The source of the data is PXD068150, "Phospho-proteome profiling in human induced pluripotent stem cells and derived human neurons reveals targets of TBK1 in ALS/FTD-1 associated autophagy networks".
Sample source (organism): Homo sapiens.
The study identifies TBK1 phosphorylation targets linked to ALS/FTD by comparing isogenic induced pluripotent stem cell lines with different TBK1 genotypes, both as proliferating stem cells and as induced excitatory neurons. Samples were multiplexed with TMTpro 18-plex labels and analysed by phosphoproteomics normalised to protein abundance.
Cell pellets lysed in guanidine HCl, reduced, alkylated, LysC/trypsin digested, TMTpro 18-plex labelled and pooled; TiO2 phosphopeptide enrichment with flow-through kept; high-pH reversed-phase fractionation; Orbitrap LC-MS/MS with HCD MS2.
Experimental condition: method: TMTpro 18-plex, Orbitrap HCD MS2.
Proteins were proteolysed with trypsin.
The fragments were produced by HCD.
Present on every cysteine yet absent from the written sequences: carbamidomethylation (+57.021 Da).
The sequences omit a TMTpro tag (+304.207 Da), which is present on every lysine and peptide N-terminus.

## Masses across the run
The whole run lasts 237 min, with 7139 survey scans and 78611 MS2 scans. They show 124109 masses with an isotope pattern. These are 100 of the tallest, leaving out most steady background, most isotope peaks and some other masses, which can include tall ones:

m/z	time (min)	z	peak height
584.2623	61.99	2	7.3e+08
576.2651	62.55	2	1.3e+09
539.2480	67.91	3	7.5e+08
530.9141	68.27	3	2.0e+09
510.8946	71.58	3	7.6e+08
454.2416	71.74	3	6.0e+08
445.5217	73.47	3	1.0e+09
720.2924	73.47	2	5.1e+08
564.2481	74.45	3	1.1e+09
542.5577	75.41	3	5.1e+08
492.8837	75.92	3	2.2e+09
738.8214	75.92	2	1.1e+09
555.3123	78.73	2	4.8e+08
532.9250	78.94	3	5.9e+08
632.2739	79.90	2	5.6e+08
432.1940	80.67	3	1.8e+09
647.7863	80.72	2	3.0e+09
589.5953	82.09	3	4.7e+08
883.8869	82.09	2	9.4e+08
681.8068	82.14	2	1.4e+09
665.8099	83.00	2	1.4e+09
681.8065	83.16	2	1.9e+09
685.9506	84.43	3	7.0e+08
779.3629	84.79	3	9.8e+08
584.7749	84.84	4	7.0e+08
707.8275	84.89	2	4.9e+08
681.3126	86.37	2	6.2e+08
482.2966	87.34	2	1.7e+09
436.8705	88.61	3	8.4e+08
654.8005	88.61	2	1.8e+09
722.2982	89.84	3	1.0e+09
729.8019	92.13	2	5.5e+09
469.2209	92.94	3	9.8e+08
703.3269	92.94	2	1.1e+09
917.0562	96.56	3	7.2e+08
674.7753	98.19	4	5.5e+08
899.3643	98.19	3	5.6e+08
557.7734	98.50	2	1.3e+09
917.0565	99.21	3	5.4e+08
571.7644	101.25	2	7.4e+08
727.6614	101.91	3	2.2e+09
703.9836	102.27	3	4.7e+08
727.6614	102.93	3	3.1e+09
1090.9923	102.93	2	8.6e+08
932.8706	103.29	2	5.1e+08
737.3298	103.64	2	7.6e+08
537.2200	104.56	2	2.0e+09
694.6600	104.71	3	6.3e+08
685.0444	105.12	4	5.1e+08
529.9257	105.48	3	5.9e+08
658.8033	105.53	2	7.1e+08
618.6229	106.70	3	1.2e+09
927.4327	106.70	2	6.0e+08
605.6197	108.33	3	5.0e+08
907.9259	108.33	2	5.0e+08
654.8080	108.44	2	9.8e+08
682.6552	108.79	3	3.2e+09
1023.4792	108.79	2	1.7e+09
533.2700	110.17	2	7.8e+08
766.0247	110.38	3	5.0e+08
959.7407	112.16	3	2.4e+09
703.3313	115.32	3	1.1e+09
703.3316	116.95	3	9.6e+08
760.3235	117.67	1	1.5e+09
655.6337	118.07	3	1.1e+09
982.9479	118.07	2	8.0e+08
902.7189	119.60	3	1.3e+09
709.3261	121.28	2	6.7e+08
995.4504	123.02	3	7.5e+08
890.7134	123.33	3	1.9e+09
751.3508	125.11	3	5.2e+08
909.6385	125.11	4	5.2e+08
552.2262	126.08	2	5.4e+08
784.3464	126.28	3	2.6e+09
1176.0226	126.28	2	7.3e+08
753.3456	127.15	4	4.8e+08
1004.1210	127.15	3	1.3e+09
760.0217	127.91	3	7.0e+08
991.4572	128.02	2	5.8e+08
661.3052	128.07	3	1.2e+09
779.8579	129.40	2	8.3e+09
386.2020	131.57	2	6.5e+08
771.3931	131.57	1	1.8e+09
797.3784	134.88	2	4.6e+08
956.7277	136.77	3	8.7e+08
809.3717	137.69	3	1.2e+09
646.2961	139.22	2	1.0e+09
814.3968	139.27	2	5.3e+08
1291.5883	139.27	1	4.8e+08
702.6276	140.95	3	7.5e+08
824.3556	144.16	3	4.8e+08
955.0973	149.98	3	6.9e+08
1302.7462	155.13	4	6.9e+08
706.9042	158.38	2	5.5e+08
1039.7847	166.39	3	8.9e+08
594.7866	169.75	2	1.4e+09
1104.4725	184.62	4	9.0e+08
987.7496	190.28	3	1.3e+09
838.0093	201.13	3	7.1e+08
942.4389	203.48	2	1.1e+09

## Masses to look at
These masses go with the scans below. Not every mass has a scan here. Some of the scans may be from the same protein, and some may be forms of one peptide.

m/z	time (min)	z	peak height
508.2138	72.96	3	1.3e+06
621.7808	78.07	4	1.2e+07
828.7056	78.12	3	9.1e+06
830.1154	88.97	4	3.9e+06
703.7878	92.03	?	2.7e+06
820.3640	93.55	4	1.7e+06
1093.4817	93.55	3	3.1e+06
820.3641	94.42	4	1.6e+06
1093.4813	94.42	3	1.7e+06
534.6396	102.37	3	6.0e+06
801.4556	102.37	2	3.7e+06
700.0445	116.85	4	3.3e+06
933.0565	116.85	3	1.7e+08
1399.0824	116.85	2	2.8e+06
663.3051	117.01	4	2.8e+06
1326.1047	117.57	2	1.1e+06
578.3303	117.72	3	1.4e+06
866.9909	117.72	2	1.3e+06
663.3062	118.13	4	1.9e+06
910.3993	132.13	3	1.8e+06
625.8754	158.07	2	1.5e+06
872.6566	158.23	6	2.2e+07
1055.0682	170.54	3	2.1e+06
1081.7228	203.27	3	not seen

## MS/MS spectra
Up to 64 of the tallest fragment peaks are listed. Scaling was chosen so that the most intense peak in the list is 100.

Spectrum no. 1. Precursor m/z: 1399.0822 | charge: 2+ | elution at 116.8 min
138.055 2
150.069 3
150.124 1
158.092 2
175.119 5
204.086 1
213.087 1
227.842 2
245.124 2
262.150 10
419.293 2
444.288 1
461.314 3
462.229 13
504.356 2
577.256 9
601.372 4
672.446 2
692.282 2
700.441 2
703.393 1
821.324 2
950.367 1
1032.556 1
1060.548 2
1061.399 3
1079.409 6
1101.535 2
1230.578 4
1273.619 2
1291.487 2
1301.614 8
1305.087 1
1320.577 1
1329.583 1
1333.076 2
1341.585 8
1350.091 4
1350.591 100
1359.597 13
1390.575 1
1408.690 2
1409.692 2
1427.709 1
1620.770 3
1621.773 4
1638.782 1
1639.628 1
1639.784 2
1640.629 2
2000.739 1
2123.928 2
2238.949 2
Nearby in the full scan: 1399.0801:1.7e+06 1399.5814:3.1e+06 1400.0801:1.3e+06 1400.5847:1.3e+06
Identified fragments: 175.119 (y1+) | 262.150 (y2+) | 462.229 (y4+) | 577.256 (y5+) | 692.282 (y6+) | 821.324 (y7+) | 950.367 (y8+) | 1079.409 (y9+) | 1291.487 (y11+) | 1639.628 (y14+) | 461.314 (b1+) | 158.092 (y1-NH3+) | 245.124 (y2-NH3+) | 1061.399 (y9-H2O+) | 601.372 (b3-H3PO4+) | 700.441 (b4-H3PO4+) | 1060.548 (b7-H3PO4+) | 1408.690 (b10-H3PO4+) | 1620.770 (b12-H3PO4+) | 504.356 (a2+) | 1350.091 (precursor-H3PO4++) | 1390.575 (precursor-NH3++) | 1409.692 (b10-H3PO4+ isotope) | 1621.773 (b12-H3PO4+ isotope) | 1640.629 (y14+ isotope)
Interpretation: RAS(ph)VCAEAYNPDEEEDDAESR
Estimated confidence: 99%

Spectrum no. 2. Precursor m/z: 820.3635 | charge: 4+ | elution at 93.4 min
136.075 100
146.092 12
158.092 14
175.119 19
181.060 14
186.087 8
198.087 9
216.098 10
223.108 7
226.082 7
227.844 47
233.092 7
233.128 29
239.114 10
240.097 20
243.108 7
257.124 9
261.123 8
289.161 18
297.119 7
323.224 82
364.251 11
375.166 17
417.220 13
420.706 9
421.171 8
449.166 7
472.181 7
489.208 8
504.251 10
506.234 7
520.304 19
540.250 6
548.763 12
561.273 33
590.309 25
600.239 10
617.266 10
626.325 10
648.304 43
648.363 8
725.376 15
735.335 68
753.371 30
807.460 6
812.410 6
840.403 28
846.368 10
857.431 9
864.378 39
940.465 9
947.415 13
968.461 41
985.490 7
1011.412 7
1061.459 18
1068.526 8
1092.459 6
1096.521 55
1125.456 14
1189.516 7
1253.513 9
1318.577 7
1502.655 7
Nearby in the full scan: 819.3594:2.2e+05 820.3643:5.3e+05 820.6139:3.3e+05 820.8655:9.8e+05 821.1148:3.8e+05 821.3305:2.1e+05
Identified fragments: no assignments
Interpretation: no peptide assigned

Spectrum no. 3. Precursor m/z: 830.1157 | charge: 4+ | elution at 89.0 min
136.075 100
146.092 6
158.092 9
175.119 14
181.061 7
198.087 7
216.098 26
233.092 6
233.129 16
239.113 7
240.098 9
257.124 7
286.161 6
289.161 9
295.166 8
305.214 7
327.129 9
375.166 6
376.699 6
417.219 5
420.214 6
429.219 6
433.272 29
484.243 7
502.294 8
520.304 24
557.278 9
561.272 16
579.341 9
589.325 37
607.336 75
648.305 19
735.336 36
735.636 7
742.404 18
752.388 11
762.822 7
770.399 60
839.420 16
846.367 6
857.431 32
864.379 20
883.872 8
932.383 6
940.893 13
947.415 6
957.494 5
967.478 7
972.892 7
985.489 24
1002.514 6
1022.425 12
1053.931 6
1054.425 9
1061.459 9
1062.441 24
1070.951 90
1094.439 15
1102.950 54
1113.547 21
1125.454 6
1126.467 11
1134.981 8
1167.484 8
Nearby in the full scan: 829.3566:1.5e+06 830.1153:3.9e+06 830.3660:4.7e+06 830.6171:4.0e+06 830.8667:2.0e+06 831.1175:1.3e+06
Identified fragments: no assignments
Interpretation: no confident match

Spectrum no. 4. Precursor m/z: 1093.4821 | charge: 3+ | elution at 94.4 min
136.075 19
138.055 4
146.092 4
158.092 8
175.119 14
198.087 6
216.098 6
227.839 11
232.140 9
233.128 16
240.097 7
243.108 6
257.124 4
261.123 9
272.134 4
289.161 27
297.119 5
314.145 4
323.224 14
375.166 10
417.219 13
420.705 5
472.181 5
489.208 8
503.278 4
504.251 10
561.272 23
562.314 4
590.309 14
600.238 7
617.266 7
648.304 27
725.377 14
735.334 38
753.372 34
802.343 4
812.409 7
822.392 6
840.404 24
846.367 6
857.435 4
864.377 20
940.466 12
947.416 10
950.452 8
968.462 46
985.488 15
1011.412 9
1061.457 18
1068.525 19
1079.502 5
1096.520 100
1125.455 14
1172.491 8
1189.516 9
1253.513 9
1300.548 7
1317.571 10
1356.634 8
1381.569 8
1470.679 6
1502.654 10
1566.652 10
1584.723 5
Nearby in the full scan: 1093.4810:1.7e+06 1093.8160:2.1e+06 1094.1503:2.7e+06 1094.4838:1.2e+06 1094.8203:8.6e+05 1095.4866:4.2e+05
Identified fragments: no assignments
Interpretation: unidentified

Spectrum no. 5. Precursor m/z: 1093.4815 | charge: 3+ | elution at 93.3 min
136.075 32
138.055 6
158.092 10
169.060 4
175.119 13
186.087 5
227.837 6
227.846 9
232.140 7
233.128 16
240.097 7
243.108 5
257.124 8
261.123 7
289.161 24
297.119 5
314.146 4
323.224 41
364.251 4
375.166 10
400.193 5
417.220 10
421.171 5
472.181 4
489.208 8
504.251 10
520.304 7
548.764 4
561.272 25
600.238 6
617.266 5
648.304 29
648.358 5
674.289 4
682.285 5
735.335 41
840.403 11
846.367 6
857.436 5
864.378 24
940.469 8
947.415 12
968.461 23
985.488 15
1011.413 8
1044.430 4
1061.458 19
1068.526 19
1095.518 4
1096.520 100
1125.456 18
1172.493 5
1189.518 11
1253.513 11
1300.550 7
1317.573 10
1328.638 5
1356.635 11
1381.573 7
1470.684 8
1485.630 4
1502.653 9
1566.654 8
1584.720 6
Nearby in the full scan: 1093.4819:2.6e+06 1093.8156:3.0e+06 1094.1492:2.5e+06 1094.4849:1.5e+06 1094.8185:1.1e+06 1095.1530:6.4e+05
Identified fragments: 175.119 (y1+) | 232.140 (y2+) | 289.161 (y3+) | 417.220 (y4+) | 504.251 (y5+) | 561.272 (y6+) | 648.304 (y7+) | 735.335 (y8+) | 864.378 (y9+) | 1011.413 (y10+) | 1125.456 (y11+) | 1253.513 (y12+) | 1381.573 (y13+) | 1566.654 (y15+) | 520.304 (b2+) | 857.436 (b5+) | 985.488 (b6+) | 1096.520 (b7+) | 1356.635 (b9+) | 1470.684 (b10+) | 1584.720 (b11+) | 158.092 (y1-NH3+) | 400.193 (y4-NH3+) | 846.367 (y9-H2O+) | 947.415 (y10-CH4SO+) | 1061.458 (y11-CH4SO+) | 1189.518 (y12-CH4SO+) | 1317.573 (y13-CH4SO+) | 682.285 (y13-H2O++) | 1502.653 (y15-CH4SO+) | 840.403 (b5-NH3+) | 968.461 (b6-NH3+) | 1068.526 (a7+) | 1328.638 (a9+) | 186.087 (int. QG) | 233.128 (int. PY-CO) | 240.097 (int. QQ(-nh3)) | 243.108 (int. NQ) | 257.124 (int. QQ) | 261.123 (int. PY) | 314.146 (int. QGQ) | 375.166 (int. PYN) | 489.208 (int. PYNN) | 617.266 (int. PYNNQ) | 674.289 (int. PYNNQG) | 136.075 (immonium Y)
Interpretation: QSSYSQQ(-nh3)PYNNQGQQQNM(ox)ESSGSQGGR
Estimated confidence: 65%
Close rivals: QSSYSQ(-nh3)QPYNNQGQQQNM(ox)ESSGSQGGR, probability 5%

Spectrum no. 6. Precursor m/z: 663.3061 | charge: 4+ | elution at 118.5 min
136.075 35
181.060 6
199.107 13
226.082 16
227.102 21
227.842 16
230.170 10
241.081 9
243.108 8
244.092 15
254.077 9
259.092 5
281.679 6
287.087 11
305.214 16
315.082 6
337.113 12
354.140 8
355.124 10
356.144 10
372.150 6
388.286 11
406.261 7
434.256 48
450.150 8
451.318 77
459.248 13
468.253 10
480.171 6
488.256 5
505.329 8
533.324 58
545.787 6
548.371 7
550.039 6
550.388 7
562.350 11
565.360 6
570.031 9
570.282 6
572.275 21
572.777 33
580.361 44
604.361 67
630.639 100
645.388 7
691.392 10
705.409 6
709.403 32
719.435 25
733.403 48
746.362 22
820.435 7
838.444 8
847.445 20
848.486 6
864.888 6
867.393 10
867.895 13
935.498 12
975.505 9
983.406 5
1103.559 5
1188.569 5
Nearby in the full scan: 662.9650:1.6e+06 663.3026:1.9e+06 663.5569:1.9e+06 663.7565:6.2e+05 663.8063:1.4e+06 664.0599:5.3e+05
Identified fragments: 451.318 (y1+) | 580.361 (y2+) | 709.403 (y3+) | 838.444 (y4+) | 935.498 (y5+) | 468.253 (y5++) | 434.256 (b1+) | 533.324 (b2+) | 604.361 (b3+) | 733.403 (b4+) | 847.445 (b5+) | 975.505 (b6+) | 1103.559 (b7+) | 562.350 (y2-H2O+) | 281.679 (y2-H2O++) | 691.392 (y3-H2O+) | 820.435 (y4-H2O+) | 459.248 (y5-H2O++) | 406.261 (a1+) | 505.329 (a2+) | 705.409 (a4+) | 199.107 (int. PE-CO) | 226.082 (int. EN-H2O) | 227.102 (int. PE) | 241.081 (int. EE-H2O) | 243.108 (int. NQ) | 244.092 (int. EN) | 259.092 (int. EE) | 354.140 (int. ENQ-H2O) | 356.144 (int. PEE) | 372.150 (int. ENQ) | 305.214 (cleaved tag)
Interpretation: EVAENQQN(deam)QS(ph)SDPEEEK
Estimated confidence: 65%
Close rivals: EVAENQQNQ(deam)S(ph)SDPEEEK, probability 20%

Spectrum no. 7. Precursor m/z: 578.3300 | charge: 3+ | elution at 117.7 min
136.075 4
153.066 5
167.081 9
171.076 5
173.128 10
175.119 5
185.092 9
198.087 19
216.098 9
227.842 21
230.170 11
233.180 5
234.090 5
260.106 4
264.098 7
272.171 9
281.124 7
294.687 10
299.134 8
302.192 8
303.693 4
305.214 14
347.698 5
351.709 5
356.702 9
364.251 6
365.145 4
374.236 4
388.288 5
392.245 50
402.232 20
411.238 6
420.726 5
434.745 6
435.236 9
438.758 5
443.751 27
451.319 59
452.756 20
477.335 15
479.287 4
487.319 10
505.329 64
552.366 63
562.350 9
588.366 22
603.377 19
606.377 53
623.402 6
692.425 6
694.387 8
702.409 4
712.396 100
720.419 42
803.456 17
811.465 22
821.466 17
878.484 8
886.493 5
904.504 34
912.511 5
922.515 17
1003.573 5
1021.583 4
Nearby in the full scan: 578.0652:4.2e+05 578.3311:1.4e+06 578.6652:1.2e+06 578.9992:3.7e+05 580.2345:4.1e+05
Identified fragments: 451.319 (y1+) | 552.366 (y2+) | 712.396 (y3+) | 356.702 (y3++) | 811.465 (y4+) | 912.511 (y5+) | 392.245 (b1+) | 505.329 (b2+) | 606.377 (b3+) | 720.419 (b4+) | 821.466 (b5+) | 922.515 (b6+) | 1021.583 (b7+) | 694.387 (y3-H2O+) | 347.698 (y3-H2O++) | 487.319 (b2-H2O+) | 588.366 (b3-H2O+) | 702.409 (b4-H2O+) | 803.456 (b5-H2O+) | 904.504 (b6-H2O+) | 1003.573 (b7-H2O+) | 364.251 (a1+) | 477.335 (a2+) | 692.425 (a4+) | 198.087 (int. TN-H2O) | 216.098 (int. TN) | 260.106 (int. VC) | 305.214 (cleaved tag)
Interpretation: SITNTTVCTK
Estimated confidence: 99%

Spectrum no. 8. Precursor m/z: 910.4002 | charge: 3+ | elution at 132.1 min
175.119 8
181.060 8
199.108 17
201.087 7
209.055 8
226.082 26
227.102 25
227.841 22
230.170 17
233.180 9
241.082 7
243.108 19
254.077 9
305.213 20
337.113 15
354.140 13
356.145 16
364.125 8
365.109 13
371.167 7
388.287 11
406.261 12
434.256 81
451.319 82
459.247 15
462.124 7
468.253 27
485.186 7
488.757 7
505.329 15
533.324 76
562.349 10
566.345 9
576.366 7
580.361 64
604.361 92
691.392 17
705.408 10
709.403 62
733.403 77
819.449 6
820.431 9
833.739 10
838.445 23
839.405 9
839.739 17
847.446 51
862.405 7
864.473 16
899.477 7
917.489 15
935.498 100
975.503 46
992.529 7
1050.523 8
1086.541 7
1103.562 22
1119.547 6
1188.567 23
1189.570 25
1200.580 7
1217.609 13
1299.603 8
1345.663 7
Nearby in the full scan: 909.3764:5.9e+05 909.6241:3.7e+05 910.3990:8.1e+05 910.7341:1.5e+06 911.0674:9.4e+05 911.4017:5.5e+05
Identified fragments: 451.319 (y1+) | 580.361 (y2+) | 709.403 (y3+) | 838.445 (y4+) | 935.498 (y5+) | 468.253 (y5++) | 1050.523 (y6+) | 434.256 (b1+) | 533.324 (b2+) | 604.361 (b3+) | 733.403 (b4+) | 847.446 (b5+) | 975.503 (b6+) | 1103.562 (b7+) | 1217.609 (b8+) | 1345.663 (b9+) | 562.349 (y2-H2O+) | 691.392 (y3-H2O+) | 820.431 (y4-H2O+) | 917.489 (y5-H2O+) | 459.247 (y5-H2O++) | 1119.547 (y7-H3PO4+) | 1086.541 (b7-NH3+) | 1200.580 (b8-NH3+) | 406.261 (a1+) | 505.329 (a2+) | 576.366 (a3+) | 705.408 (a4+) | 819.449 (a5+) | 199.108 (int. PE-CO) | 201.087 (int. AE) | 227.102 (int. PE) | 243.108 (int. NQ) | 356.145 (int. PEE) | 371.167 (int. NQQ) | 485.186 (int. PEEE) | 305.213 (cleaved tag)
Interpretation: EVAENQQNQS(ph)S(ph)DPEEEK
Estimated confidence: 99%

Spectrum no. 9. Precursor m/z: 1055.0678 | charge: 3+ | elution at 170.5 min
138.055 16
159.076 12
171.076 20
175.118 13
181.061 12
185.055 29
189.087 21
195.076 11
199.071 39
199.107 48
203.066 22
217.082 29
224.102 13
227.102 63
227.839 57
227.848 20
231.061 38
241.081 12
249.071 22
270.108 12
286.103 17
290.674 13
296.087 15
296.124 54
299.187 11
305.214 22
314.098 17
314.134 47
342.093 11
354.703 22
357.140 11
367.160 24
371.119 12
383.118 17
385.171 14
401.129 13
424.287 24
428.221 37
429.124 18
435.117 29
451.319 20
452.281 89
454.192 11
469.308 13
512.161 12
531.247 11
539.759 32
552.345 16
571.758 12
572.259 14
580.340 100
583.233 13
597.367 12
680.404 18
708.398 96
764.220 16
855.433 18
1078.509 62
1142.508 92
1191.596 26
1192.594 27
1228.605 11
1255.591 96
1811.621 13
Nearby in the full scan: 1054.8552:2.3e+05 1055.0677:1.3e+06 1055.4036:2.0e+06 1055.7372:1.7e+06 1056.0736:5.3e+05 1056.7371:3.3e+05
Identified fragments: 249.071 (y2+) | 452.281 (b1+) | 580.340 (b2+) | 708.398 (b3+) | 855.433 (b4+) | 1142.508 (b7+) | 1255.591 (b8+) | 231.061 (y2-H2O+) | 764.220 (y7-H3PO4+) | 1078.509 (b7-CH4SO+) | 1191.596 (b8-CH4SO+) | 424.287 (a1+) | 552.345 (a2+) | 680.404 (a3+) | 296.124 (int. PES-H2O) | 314.134 (int. PES) | 385.171 (int. PESA) | 435.117 (int. M(ox)GDD) | 305.214 (cleaved tag) | 1192.594 (b8-CH4SO+ isotope)
Interpretation: FQQM(ox)GDDLPESASESTEESDS(ph)EDDD
Estimated confidence: 30%
Close rivals: FQQM(ox)GDDLPESASESTEES(ph)DSEDDD, probability 25%; FQQM(ox)GDDLPES(ph)ASESTEESDSEDDD, probability 10%; FQQM(ox)GDDLPESASES(ph)TEESDSEDDD, probability 10%

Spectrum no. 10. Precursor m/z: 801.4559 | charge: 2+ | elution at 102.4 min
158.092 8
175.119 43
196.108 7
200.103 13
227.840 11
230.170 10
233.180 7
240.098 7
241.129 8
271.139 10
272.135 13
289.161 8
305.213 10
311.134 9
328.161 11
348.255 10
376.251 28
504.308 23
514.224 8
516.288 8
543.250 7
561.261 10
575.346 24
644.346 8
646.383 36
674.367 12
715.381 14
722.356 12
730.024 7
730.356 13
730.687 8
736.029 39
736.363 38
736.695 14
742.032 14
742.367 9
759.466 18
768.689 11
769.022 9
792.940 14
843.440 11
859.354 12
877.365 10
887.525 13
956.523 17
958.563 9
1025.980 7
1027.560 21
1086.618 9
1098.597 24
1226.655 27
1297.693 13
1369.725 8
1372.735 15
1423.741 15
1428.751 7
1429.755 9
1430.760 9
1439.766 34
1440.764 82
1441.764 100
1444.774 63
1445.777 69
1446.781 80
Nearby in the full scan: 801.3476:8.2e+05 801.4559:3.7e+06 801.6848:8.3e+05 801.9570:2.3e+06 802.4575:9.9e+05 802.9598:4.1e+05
Identified fragments: 175.119 (y1+) | 289.161 (y2+) | 516.288 (y4+) | 644.346 (y5+) | 715.381 (y6+) | 843.440 (y7+) | 956.523 (y8+) | 1027.560 (y9+) | 1098.597 (y10+) | 1226.655 (y11+) | 376.251 (b1+) | 504.308 (b2+) | 575.346 (b3+) | 646.383 (b4+) | 759.466 (b5+) | 887.525 (b6+) | 958.563 (b7+) | 1086.618 (b8+) | 158.092 (y1-NH3+) | 272.135 (y2-NH3+) | 348.255 (a1+) | 792.940 (precursor-NH3++) | 271.139 (int. QAA) | 328.161 (int. QAQ) | 305.213 (cleaved tag)
Interpretation: AQAALQAQQVNR
Estimated confidence: 99%

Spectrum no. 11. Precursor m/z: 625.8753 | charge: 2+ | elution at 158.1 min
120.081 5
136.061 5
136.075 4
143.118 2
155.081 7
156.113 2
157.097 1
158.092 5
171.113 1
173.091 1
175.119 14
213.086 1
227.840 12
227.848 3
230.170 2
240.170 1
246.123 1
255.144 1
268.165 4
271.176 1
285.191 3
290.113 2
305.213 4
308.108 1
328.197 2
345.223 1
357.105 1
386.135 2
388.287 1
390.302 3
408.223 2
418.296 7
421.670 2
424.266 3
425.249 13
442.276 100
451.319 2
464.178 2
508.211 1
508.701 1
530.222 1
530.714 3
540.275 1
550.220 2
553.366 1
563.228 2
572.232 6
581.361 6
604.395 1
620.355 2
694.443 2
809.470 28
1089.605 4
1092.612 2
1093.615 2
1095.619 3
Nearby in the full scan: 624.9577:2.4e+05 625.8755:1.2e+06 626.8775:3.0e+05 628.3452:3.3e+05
Identified fragments: 175.119 (y1+) | 345.223 (y3+) | 442.276 (y4+) | 418.296 (b1+) | 581.361 (b2+) | 694.443 (b3+) | 809.470 (b4+) | 158.092 (y1-NH3+) | 271.176 (y2-NH3+) | 328.197 (y3-NH3+) | 424.266 (y4-H2O+) | 425.249 (y4-NH3+) | 540.275 (y5-NH3+) | 408.223 (y7-H2O++) | 390.302 (a1+) | 553.366 (a2+) | 143.118 (int. GL-CO) | 155.081 (int. PG) | 171.113 (int. GL) | 213.086 (int. DP) | 268.165 (int. PGL) | 136.075 (immonium Y) | 305.213 (cleaved tag)
Interpretation: LYLDPGLR
Estimated confidence: 85%

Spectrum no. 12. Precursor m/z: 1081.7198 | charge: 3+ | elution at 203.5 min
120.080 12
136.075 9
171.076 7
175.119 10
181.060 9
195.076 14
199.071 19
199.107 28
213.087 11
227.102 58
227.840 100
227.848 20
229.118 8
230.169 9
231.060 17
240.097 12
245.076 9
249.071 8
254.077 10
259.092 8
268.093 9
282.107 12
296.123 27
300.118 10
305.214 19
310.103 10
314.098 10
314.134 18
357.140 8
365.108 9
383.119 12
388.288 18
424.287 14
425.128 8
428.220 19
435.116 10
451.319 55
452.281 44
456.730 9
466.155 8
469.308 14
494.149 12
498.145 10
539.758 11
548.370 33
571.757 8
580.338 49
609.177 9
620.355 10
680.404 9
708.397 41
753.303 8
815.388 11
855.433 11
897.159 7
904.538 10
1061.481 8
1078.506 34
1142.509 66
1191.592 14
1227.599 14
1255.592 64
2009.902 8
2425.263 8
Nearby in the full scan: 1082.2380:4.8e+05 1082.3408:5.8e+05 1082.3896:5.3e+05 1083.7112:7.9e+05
Identified fragments: 249.071 (y2+) | 452.281 (b1+) | 580.338 (b2+) | 708.397 (b3+) | 855.433 (b4+) | 1142.509 (b7+) | 1255.592 (b8+) | 231.060 (y2-H2O+) | 1078.506 (b7-CH4SO+) | 1191.592 (b8-CH4SO+) | 424.287 (a1+) | 680.404 (a3+) | 1227.599 (a8+) | 435.116 (int. M(ox)GDD) | 120.080 (immonium F) | 305.214 (cleaved tag)
Interpretation: FQQM(ox)GDDLPES(ph)ASESTEESDS(ph)EDDD
Estimated confidence: 15%
Close rivals: FQQM(ox)GDDLPES(ph)ASESTEES(ph)DSEDDD, probability 10%; FQQM(ox)GDDLPESAS(ph)ESTEESDS(ph)EDDD, probability 10%; FQQM(ox)GDDLPESASES(ph)TEESDS(ph)EDDD, probability 10%

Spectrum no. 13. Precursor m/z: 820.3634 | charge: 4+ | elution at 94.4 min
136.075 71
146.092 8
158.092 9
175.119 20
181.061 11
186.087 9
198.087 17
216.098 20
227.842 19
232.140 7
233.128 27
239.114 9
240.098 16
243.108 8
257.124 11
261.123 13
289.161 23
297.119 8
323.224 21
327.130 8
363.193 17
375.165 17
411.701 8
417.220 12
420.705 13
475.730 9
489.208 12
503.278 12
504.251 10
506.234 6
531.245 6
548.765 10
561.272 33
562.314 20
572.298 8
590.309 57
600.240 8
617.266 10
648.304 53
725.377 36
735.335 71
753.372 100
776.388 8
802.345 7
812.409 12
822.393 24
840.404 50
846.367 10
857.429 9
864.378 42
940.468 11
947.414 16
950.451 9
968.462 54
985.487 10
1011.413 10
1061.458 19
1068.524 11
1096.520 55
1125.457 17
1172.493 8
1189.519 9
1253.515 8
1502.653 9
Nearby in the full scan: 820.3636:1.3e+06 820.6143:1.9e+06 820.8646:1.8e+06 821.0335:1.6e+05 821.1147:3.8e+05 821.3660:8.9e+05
Identified fragments: no assignments
Interpretation: none found

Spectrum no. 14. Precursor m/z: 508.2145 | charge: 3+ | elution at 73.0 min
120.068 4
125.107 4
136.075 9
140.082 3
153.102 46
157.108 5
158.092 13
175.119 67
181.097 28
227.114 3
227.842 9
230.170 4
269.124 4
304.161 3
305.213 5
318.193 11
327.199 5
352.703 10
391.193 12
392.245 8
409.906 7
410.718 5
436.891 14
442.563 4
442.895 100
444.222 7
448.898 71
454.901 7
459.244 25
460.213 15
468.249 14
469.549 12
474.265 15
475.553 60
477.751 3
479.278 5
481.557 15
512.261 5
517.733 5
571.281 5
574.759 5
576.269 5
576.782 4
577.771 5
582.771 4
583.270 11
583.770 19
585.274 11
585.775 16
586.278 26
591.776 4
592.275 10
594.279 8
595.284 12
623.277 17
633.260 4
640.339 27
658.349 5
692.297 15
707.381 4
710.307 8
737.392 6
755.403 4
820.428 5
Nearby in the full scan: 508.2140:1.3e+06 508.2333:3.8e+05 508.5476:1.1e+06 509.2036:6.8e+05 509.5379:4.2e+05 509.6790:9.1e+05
Identified fragments: 175.119 (y1+) | 304.161 (y2+) | 391.193 (y3+) | 392.245 (b1+) | 479.278 (b2+) | 318.193 (b3++) | 157.108 (y1-H2O+) | 158.092 (y1-NH3+) | 460.213 (y4-H3PO4+) | 623.277 (y5-H3PO4+) | 352.703 (b4-H3PO4++) | 517.733 (b6-H3PO4++) | 475.553 (precursor-H3PO4+++) | 136.075 (immonium Y) | 305.213 (cleaved tag)
Interpretation: SSRS(ph)YS(ph)SER
Estimated confidence: 70%
Close rivals: SS(ph)RSYS(ph)SER, probability 10%

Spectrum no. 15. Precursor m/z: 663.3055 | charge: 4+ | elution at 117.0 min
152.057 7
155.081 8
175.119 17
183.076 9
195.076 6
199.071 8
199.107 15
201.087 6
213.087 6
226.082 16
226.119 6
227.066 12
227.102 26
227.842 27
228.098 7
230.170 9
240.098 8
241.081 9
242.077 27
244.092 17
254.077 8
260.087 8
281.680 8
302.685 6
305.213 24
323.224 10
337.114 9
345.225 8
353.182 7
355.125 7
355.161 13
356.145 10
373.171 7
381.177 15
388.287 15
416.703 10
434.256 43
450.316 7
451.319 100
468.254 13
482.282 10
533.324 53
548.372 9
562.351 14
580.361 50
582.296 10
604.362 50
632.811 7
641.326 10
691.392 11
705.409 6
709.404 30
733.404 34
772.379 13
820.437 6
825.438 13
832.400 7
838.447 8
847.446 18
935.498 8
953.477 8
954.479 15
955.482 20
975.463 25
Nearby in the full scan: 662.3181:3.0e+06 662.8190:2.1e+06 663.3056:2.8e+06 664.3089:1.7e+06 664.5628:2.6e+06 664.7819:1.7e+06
Compared with scan 8, this peptide measures about 78.99 Da lighter. Shared peaks include scan 8's b4+, b5+, y1+, y2+, y3+, y4+, y5+ and y5++.
Identified fragments: 451.319 (y1+) | 580.361 (y2+) | 709.404 (y3+) | 838.447 (y4+) | 935.498 (y5+) | 468.254 (y5++) | 434.256 (b1+) | 533.324 (b2+) | 604.362 (b3+) | 733.404 (b4+) | 847.446 (b5+) | 562.351 (y2-H2O+) | 281.680 (y2-H2O++) | 691.392 (y3-H2O+) | 820.437 (y4-H2O+) | 705.409 (a4+) | 183.076 (int. AE-H2O) | 199.107 (int. PE-CO) | 201.087 (int. AE) | 213.087 (int. DP) | 226.082 (int. EN-H2O) | 227.102 (int. PE) | 244.092 (int. EN) | 356.145 (int. PEE) | 305.213 (cleaved tag)
Interpretation: EVAENQQN(deam)QS(ph)SDPEEEK
Estimated confidence: 55%
Close rivals: EVAENQQ(deam)NQS(ph)SDPEEEK, probability 10%; EVAENQQNQ(deam)S(ph)SDPEEEK, probability 10%; EVAENQ(deam)QNQS(ph)SDPEEEK, probability 10%

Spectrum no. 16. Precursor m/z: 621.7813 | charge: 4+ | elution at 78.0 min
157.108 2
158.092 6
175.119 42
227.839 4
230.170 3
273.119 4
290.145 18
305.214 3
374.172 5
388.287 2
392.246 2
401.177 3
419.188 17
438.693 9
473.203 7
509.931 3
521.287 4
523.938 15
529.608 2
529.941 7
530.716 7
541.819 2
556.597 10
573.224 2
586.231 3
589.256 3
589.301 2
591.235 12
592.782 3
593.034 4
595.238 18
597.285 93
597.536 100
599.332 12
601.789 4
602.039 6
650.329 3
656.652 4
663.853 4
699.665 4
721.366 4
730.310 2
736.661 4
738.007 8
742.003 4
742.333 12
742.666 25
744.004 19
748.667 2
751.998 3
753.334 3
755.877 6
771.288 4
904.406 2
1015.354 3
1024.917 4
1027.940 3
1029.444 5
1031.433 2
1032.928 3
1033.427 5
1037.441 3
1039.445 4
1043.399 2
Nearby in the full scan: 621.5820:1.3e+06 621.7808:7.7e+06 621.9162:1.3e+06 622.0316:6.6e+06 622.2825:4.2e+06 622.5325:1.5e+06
Identified fragments: 175.119 (y1+) | 290.145 (y2+) | 419.188 (y3+) | 591.235 (y5+) | 374.172 (y6++) | 438.693 (y7++) | 392.246 (b1+) | 521.287 (b2+) | 650.329 (b3+) | 541.819 (b4++) | 599.332 (b5++) | 663.853 (b6++) | 721.366 (b7++) | 157.108 (y1-H2O+) | 158.092 (y1-NH3+) | 273.119 (y2-NH3+) | 401.177 (y3-H2O+) | 573.224 (y5-H2O+) | 730.310 (y6-NH3+) | 473.203 (y8-H3PO4++) | 530.716 (y9-H3PO4++) | 595.238 (y10-H3PO4++) | 755.877 (b8-H3PO4++) | 597.285 (precursor-H3PO4++++) | 305.214 (cleaved tag) | 597.536 (precursor-H3PO4++++ isotope)
Interpretation: SEEKDEDS(ph)ERGDEDR
Estimated confidence: 99%

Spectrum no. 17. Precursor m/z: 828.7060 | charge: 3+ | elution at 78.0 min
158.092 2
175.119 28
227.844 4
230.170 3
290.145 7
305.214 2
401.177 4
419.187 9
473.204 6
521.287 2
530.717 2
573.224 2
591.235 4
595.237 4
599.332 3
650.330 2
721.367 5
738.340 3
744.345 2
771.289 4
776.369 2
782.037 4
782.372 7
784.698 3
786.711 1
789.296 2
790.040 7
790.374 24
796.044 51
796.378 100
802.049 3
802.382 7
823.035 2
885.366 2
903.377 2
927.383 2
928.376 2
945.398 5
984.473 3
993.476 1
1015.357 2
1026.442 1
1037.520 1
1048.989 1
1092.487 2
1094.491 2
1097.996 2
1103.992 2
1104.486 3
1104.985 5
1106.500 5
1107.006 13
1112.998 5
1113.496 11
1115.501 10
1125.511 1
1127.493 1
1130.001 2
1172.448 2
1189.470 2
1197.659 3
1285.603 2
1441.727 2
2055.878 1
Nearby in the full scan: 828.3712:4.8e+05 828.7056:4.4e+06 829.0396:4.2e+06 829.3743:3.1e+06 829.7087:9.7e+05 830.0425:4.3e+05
Same neutral mass as scan 16, at another charge and at about the same time. Recurring here: scan 16's b2+, b3+, b5++, b7++, y1+, y2+, y3+ and y5+.
Identified fragments: 175.119 (y1+) | 290.145 (y2+) | 419.187 (y3+) | 591.235 (y5+) | 521.287 (b2+) | 650.330 (b3+) | 1197.659 (b5+) | 599.332 (b5++) | 1441.727 (b7+) | 721.367 (b7++) | 158.092 (y1-NH3+) | 401.177 (y3-H2O+) | 573.224 (y5-H2O+) | 945.398 (y8-H3PO4+) | 473.204 (y8-H3PO4++) | 530.717 (y9-H3PO4++) | 1189.470 (y10-H3PO4+) | 595.237 (y10-H3PO4++) | 984.473 (b12-H3PO4++) | 1048.989 (b13-H3PO4++) | 1106.500 (b14-H3PO4++) | 796.044 (precursor-H3PO4+++) | 823.035 (precursor-NH3+++) | 305.214 (cleaved tag) | 796.378 (precursor-H3PO4+++ isotope) | 1107.006 (b14-H3PO4++ isotope)
Interpretation: SEEKDEDS(ph)ERGDEDR
Estimated confidence: 99%

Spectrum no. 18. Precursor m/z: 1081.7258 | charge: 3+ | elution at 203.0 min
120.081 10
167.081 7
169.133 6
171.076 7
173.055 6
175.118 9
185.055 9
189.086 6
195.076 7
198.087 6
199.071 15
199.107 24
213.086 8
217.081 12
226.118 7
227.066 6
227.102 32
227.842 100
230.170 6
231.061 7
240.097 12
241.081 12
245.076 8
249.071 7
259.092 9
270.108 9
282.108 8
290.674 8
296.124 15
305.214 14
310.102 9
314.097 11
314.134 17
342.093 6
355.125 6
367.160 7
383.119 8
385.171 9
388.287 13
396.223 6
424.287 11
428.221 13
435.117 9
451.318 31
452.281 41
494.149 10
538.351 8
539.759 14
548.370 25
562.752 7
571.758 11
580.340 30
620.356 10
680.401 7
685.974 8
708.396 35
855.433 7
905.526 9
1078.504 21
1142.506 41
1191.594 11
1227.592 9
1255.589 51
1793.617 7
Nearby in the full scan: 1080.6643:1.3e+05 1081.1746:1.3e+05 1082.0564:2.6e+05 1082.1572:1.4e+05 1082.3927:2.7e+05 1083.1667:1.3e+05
Identified fragments: 249.071 (y2+) | 452.281 (b1+) | 580.340 (b2+) | 708.396 (b3+) | 855.433 (b4+) | 1142.506 (b7+) | 1255.589 (b8+) | 231.061 (y2-H2O+) | 1078.504 (b7-CH4SO+) | 1191.594 (b8-CH4SO+) | 424.287 (a1+) | 680.401 (a3+) | 1227.592 (a8+) | 435.117 (int. M(ox)GDD) | 120.081 (immonium F) | 305.214 (cleaved tag)
Interpretation: FQQM(ox)GDDLPES(ph)ASESTEESDS(ph)EDDD
Estimated confidence: 10%
Close rivals: FQQM(ox)GDDLPES(ph)ASESTEES(ph)DSEDDD, probability 10%; FQQM(ox)GDDLPESASESTEES(ph)DS(ph)EDDD, probability 10%; FQQM(ox)GDDLPESAS(ph)ESTEESDS(ph)EDDD, probability 10%

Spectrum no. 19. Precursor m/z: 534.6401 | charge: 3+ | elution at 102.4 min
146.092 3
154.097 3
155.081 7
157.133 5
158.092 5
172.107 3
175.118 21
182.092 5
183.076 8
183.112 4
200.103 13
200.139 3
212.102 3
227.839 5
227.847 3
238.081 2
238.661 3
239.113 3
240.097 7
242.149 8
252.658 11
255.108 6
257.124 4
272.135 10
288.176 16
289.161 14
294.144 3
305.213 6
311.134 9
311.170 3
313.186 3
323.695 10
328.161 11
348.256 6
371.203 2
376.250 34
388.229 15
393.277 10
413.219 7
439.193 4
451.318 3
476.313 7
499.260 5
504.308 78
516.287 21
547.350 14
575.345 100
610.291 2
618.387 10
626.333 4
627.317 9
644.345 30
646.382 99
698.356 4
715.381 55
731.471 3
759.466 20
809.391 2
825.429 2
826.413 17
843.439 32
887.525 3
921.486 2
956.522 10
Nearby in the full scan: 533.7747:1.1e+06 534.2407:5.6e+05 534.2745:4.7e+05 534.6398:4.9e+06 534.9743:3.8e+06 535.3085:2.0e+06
The same neutral mass as scan 10, in a different charge state and at about the same time. The peaks in common include that scan's b6+, y1+, y2+, y4+, y5+, y6+, y7+ and y8+.
Identified fragments: 175.118 (y1+) | 289.161 (y2+) | 388.229 (y3+) | 516.287 (y4+) | 644.345 (y5+) | 715.381 (y6+) | 843.439 (y7+) | 956.522 (y8+) | 376.250 (b1+) | 504.308 (b2+) | 575.345 (b3+) | 646.382 (b4+) | 759.466 (b5+) | 887.525 (b6+) | 158.092 (y1-NH3+) | 272.135 (y2-NH3+) | 371.203 (y3-NH3+) | 499.260 (y4-NH3+) | 627.317 (y5-NH3+) | 698.356 (y6-NH3+) | 826.413 (y7-NH3+) | 348.256 (a1+) | 476.313 (a2+) | 547.350 (a3+) | 618.387 (a4+) | 731.471 (a5+) | 172.107 (int. QA-CO) | 200.103 (int. QA) | 242.149 (int. LQ) | 257.124 (int. QQ) | 313.186 (int. ALQ) | 328.161 (int. QAQ) | 305.213 (cleaved tag)
Interpretation: AQAALQAQQVNR
Estimated confidence: 99%

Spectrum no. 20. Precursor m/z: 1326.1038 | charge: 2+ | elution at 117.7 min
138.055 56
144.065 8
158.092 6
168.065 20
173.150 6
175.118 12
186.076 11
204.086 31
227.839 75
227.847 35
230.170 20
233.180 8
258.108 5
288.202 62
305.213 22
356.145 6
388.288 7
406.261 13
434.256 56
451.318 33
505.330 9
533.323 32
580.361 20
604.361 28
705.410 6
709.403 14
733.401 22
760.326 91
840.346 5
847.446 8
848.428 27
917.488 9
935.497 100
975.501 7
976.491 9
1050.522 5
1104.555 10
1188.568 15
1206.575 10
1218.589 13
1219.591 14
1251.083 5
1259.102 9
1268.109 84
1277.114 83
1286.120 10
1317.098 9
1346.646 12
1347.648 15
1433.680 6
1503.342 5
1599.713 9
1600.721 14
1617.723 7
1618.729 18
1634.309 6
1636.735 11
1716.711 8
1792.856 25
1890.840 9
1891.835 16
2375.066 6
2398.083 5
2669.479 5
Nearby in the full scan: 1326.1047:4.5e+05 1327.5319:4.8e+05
Identified fragments: 451.318 (y1+) | 580.361 (y2+) | 709.403 (y3+) | 935.497 (y5+) | 1050.522 (y6+) | 434.256 (b1+) | 533.323 (b2+) | 604.361 (b3+) | 733.401 (b4+) | 848.428 (b5+) | 976.491 (b6+) | 1104.555 (b7+) | 1218.589 (b8+) | 1346.646 (b9+) | 917.488 (y5-H2O+) | 1206.575 (y8-H3PO4+) | 1617.723 (b12-H3PO4+) | 406.261 (a1+) | 505.330 (a2+) | 705.410 (a4+) | 1317.098 (precursor-NH3++) | 356.145 (int. PEE) | 305.213 (cleaved tag) | 1219.591 (b8+ isotope) | 1347.648 (b9+ isotope) | 1618.729 (b12-H3PO4+ isotope)
Interpretation: EVAEN(deam)QQNQS(ph)SDPEEEK isolated at M+1
Estimated confidence: 65%
Close rivals: EVAENQQ(deam)NQS(ph)SDPEEEK isolated at M+1, probability 10%; EVAENQ(deam)QNQS(ph)SDPEEEK isolated at M+1, probability 10%

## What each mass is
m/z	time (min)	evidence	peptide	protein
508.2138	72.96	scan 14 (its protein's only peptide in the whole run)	SSRS(ph)YS(ph)SER (uncertain)	SCAF8, if the peptide is right (rests on one peptide)
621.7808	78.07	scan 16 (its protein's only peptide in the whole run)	SEEKDEDS(ph)ERGDEDR	DYNC2I1 (rests on one peptide)
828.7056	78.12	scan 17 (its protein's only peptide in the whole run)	SEEKDEDS(ph)ERGDEDR	DYNC2I1 (rests on one peptide)
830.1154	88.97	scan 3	unassigned	-
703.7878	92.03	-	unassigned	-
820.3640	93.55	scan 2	unassigned	-
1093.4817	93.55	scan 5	QSSYSQQ(-nh3)PYNNQGQQQNM(ox)ESSGSQGGR (uncertain)	TAF15, if the peptide is right
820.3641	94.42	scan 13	unassigned	-
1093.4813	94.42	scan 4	unassigned	-
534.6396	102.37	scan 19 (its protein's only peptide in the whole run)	AQAALQAQQVNR	TAF6 (rests on one peptide)
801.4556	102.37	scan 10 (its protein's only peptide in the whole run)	AQAALQAQQVNR	TAF6 (rests on one peptide)
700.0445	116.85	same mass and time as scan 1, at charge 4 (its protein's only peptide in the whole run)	RAS(ph)VCAEAYNPDEEEDDAESR	PRKAR2B (rests on one peptide)
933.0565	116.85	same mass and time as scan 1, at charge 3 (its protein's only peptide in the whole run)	RAS(ph)VCAEAYNPDEEEDDAESR	PRKAR2B (rests on one peptide)
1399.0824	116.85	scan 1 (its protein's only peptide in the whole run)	RAS(ph)VCAEAYNPDEEEDDAESR	PRKAR2B (rests on one peptide)
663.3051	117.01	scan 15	EVAENQQN(deam)QS(ph)SDPEEEK (uncertain)	EPB41L2
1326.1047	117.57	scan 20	EVAEN(deam)QQNQS(ph)SDPEEEK isolated at M+1 (uncertain)	EPB41L2
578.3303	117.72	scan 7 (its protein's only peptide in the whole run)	SITNTTVCTK	SF1 (rests on one peptide)
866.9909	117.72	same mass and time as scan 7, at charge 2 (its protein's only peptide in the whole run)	SITNTTVCTK	SF1 (rests on one peptide)
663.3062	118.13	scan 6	EVAENQQN(deam)QS(ph)SDPEEEK (uncertain)	EPB41L2
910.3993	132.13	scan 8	EVAENQQNQS(ph)S(ph)DPEEEK	EPB41L2
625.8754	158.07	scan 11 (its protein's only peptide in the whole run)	LYLDPGLR	PLOD3 (rests on one peptide)
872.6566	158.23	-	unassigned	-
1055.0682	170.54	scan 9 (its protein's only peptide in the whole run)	FQQM(ox)GDDLPESASESTEESDS(ph)EDDD (only a guess)	MRTO4, if the peptide is right (rests on one peptide)
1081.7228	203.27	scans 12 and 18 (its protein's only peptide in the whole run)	FQQM(ox)GDDLPES(ph)ASESTEESDS(ph)EDDD (only a guess)	MRTO4, if the peptide is right (rests on one peptide)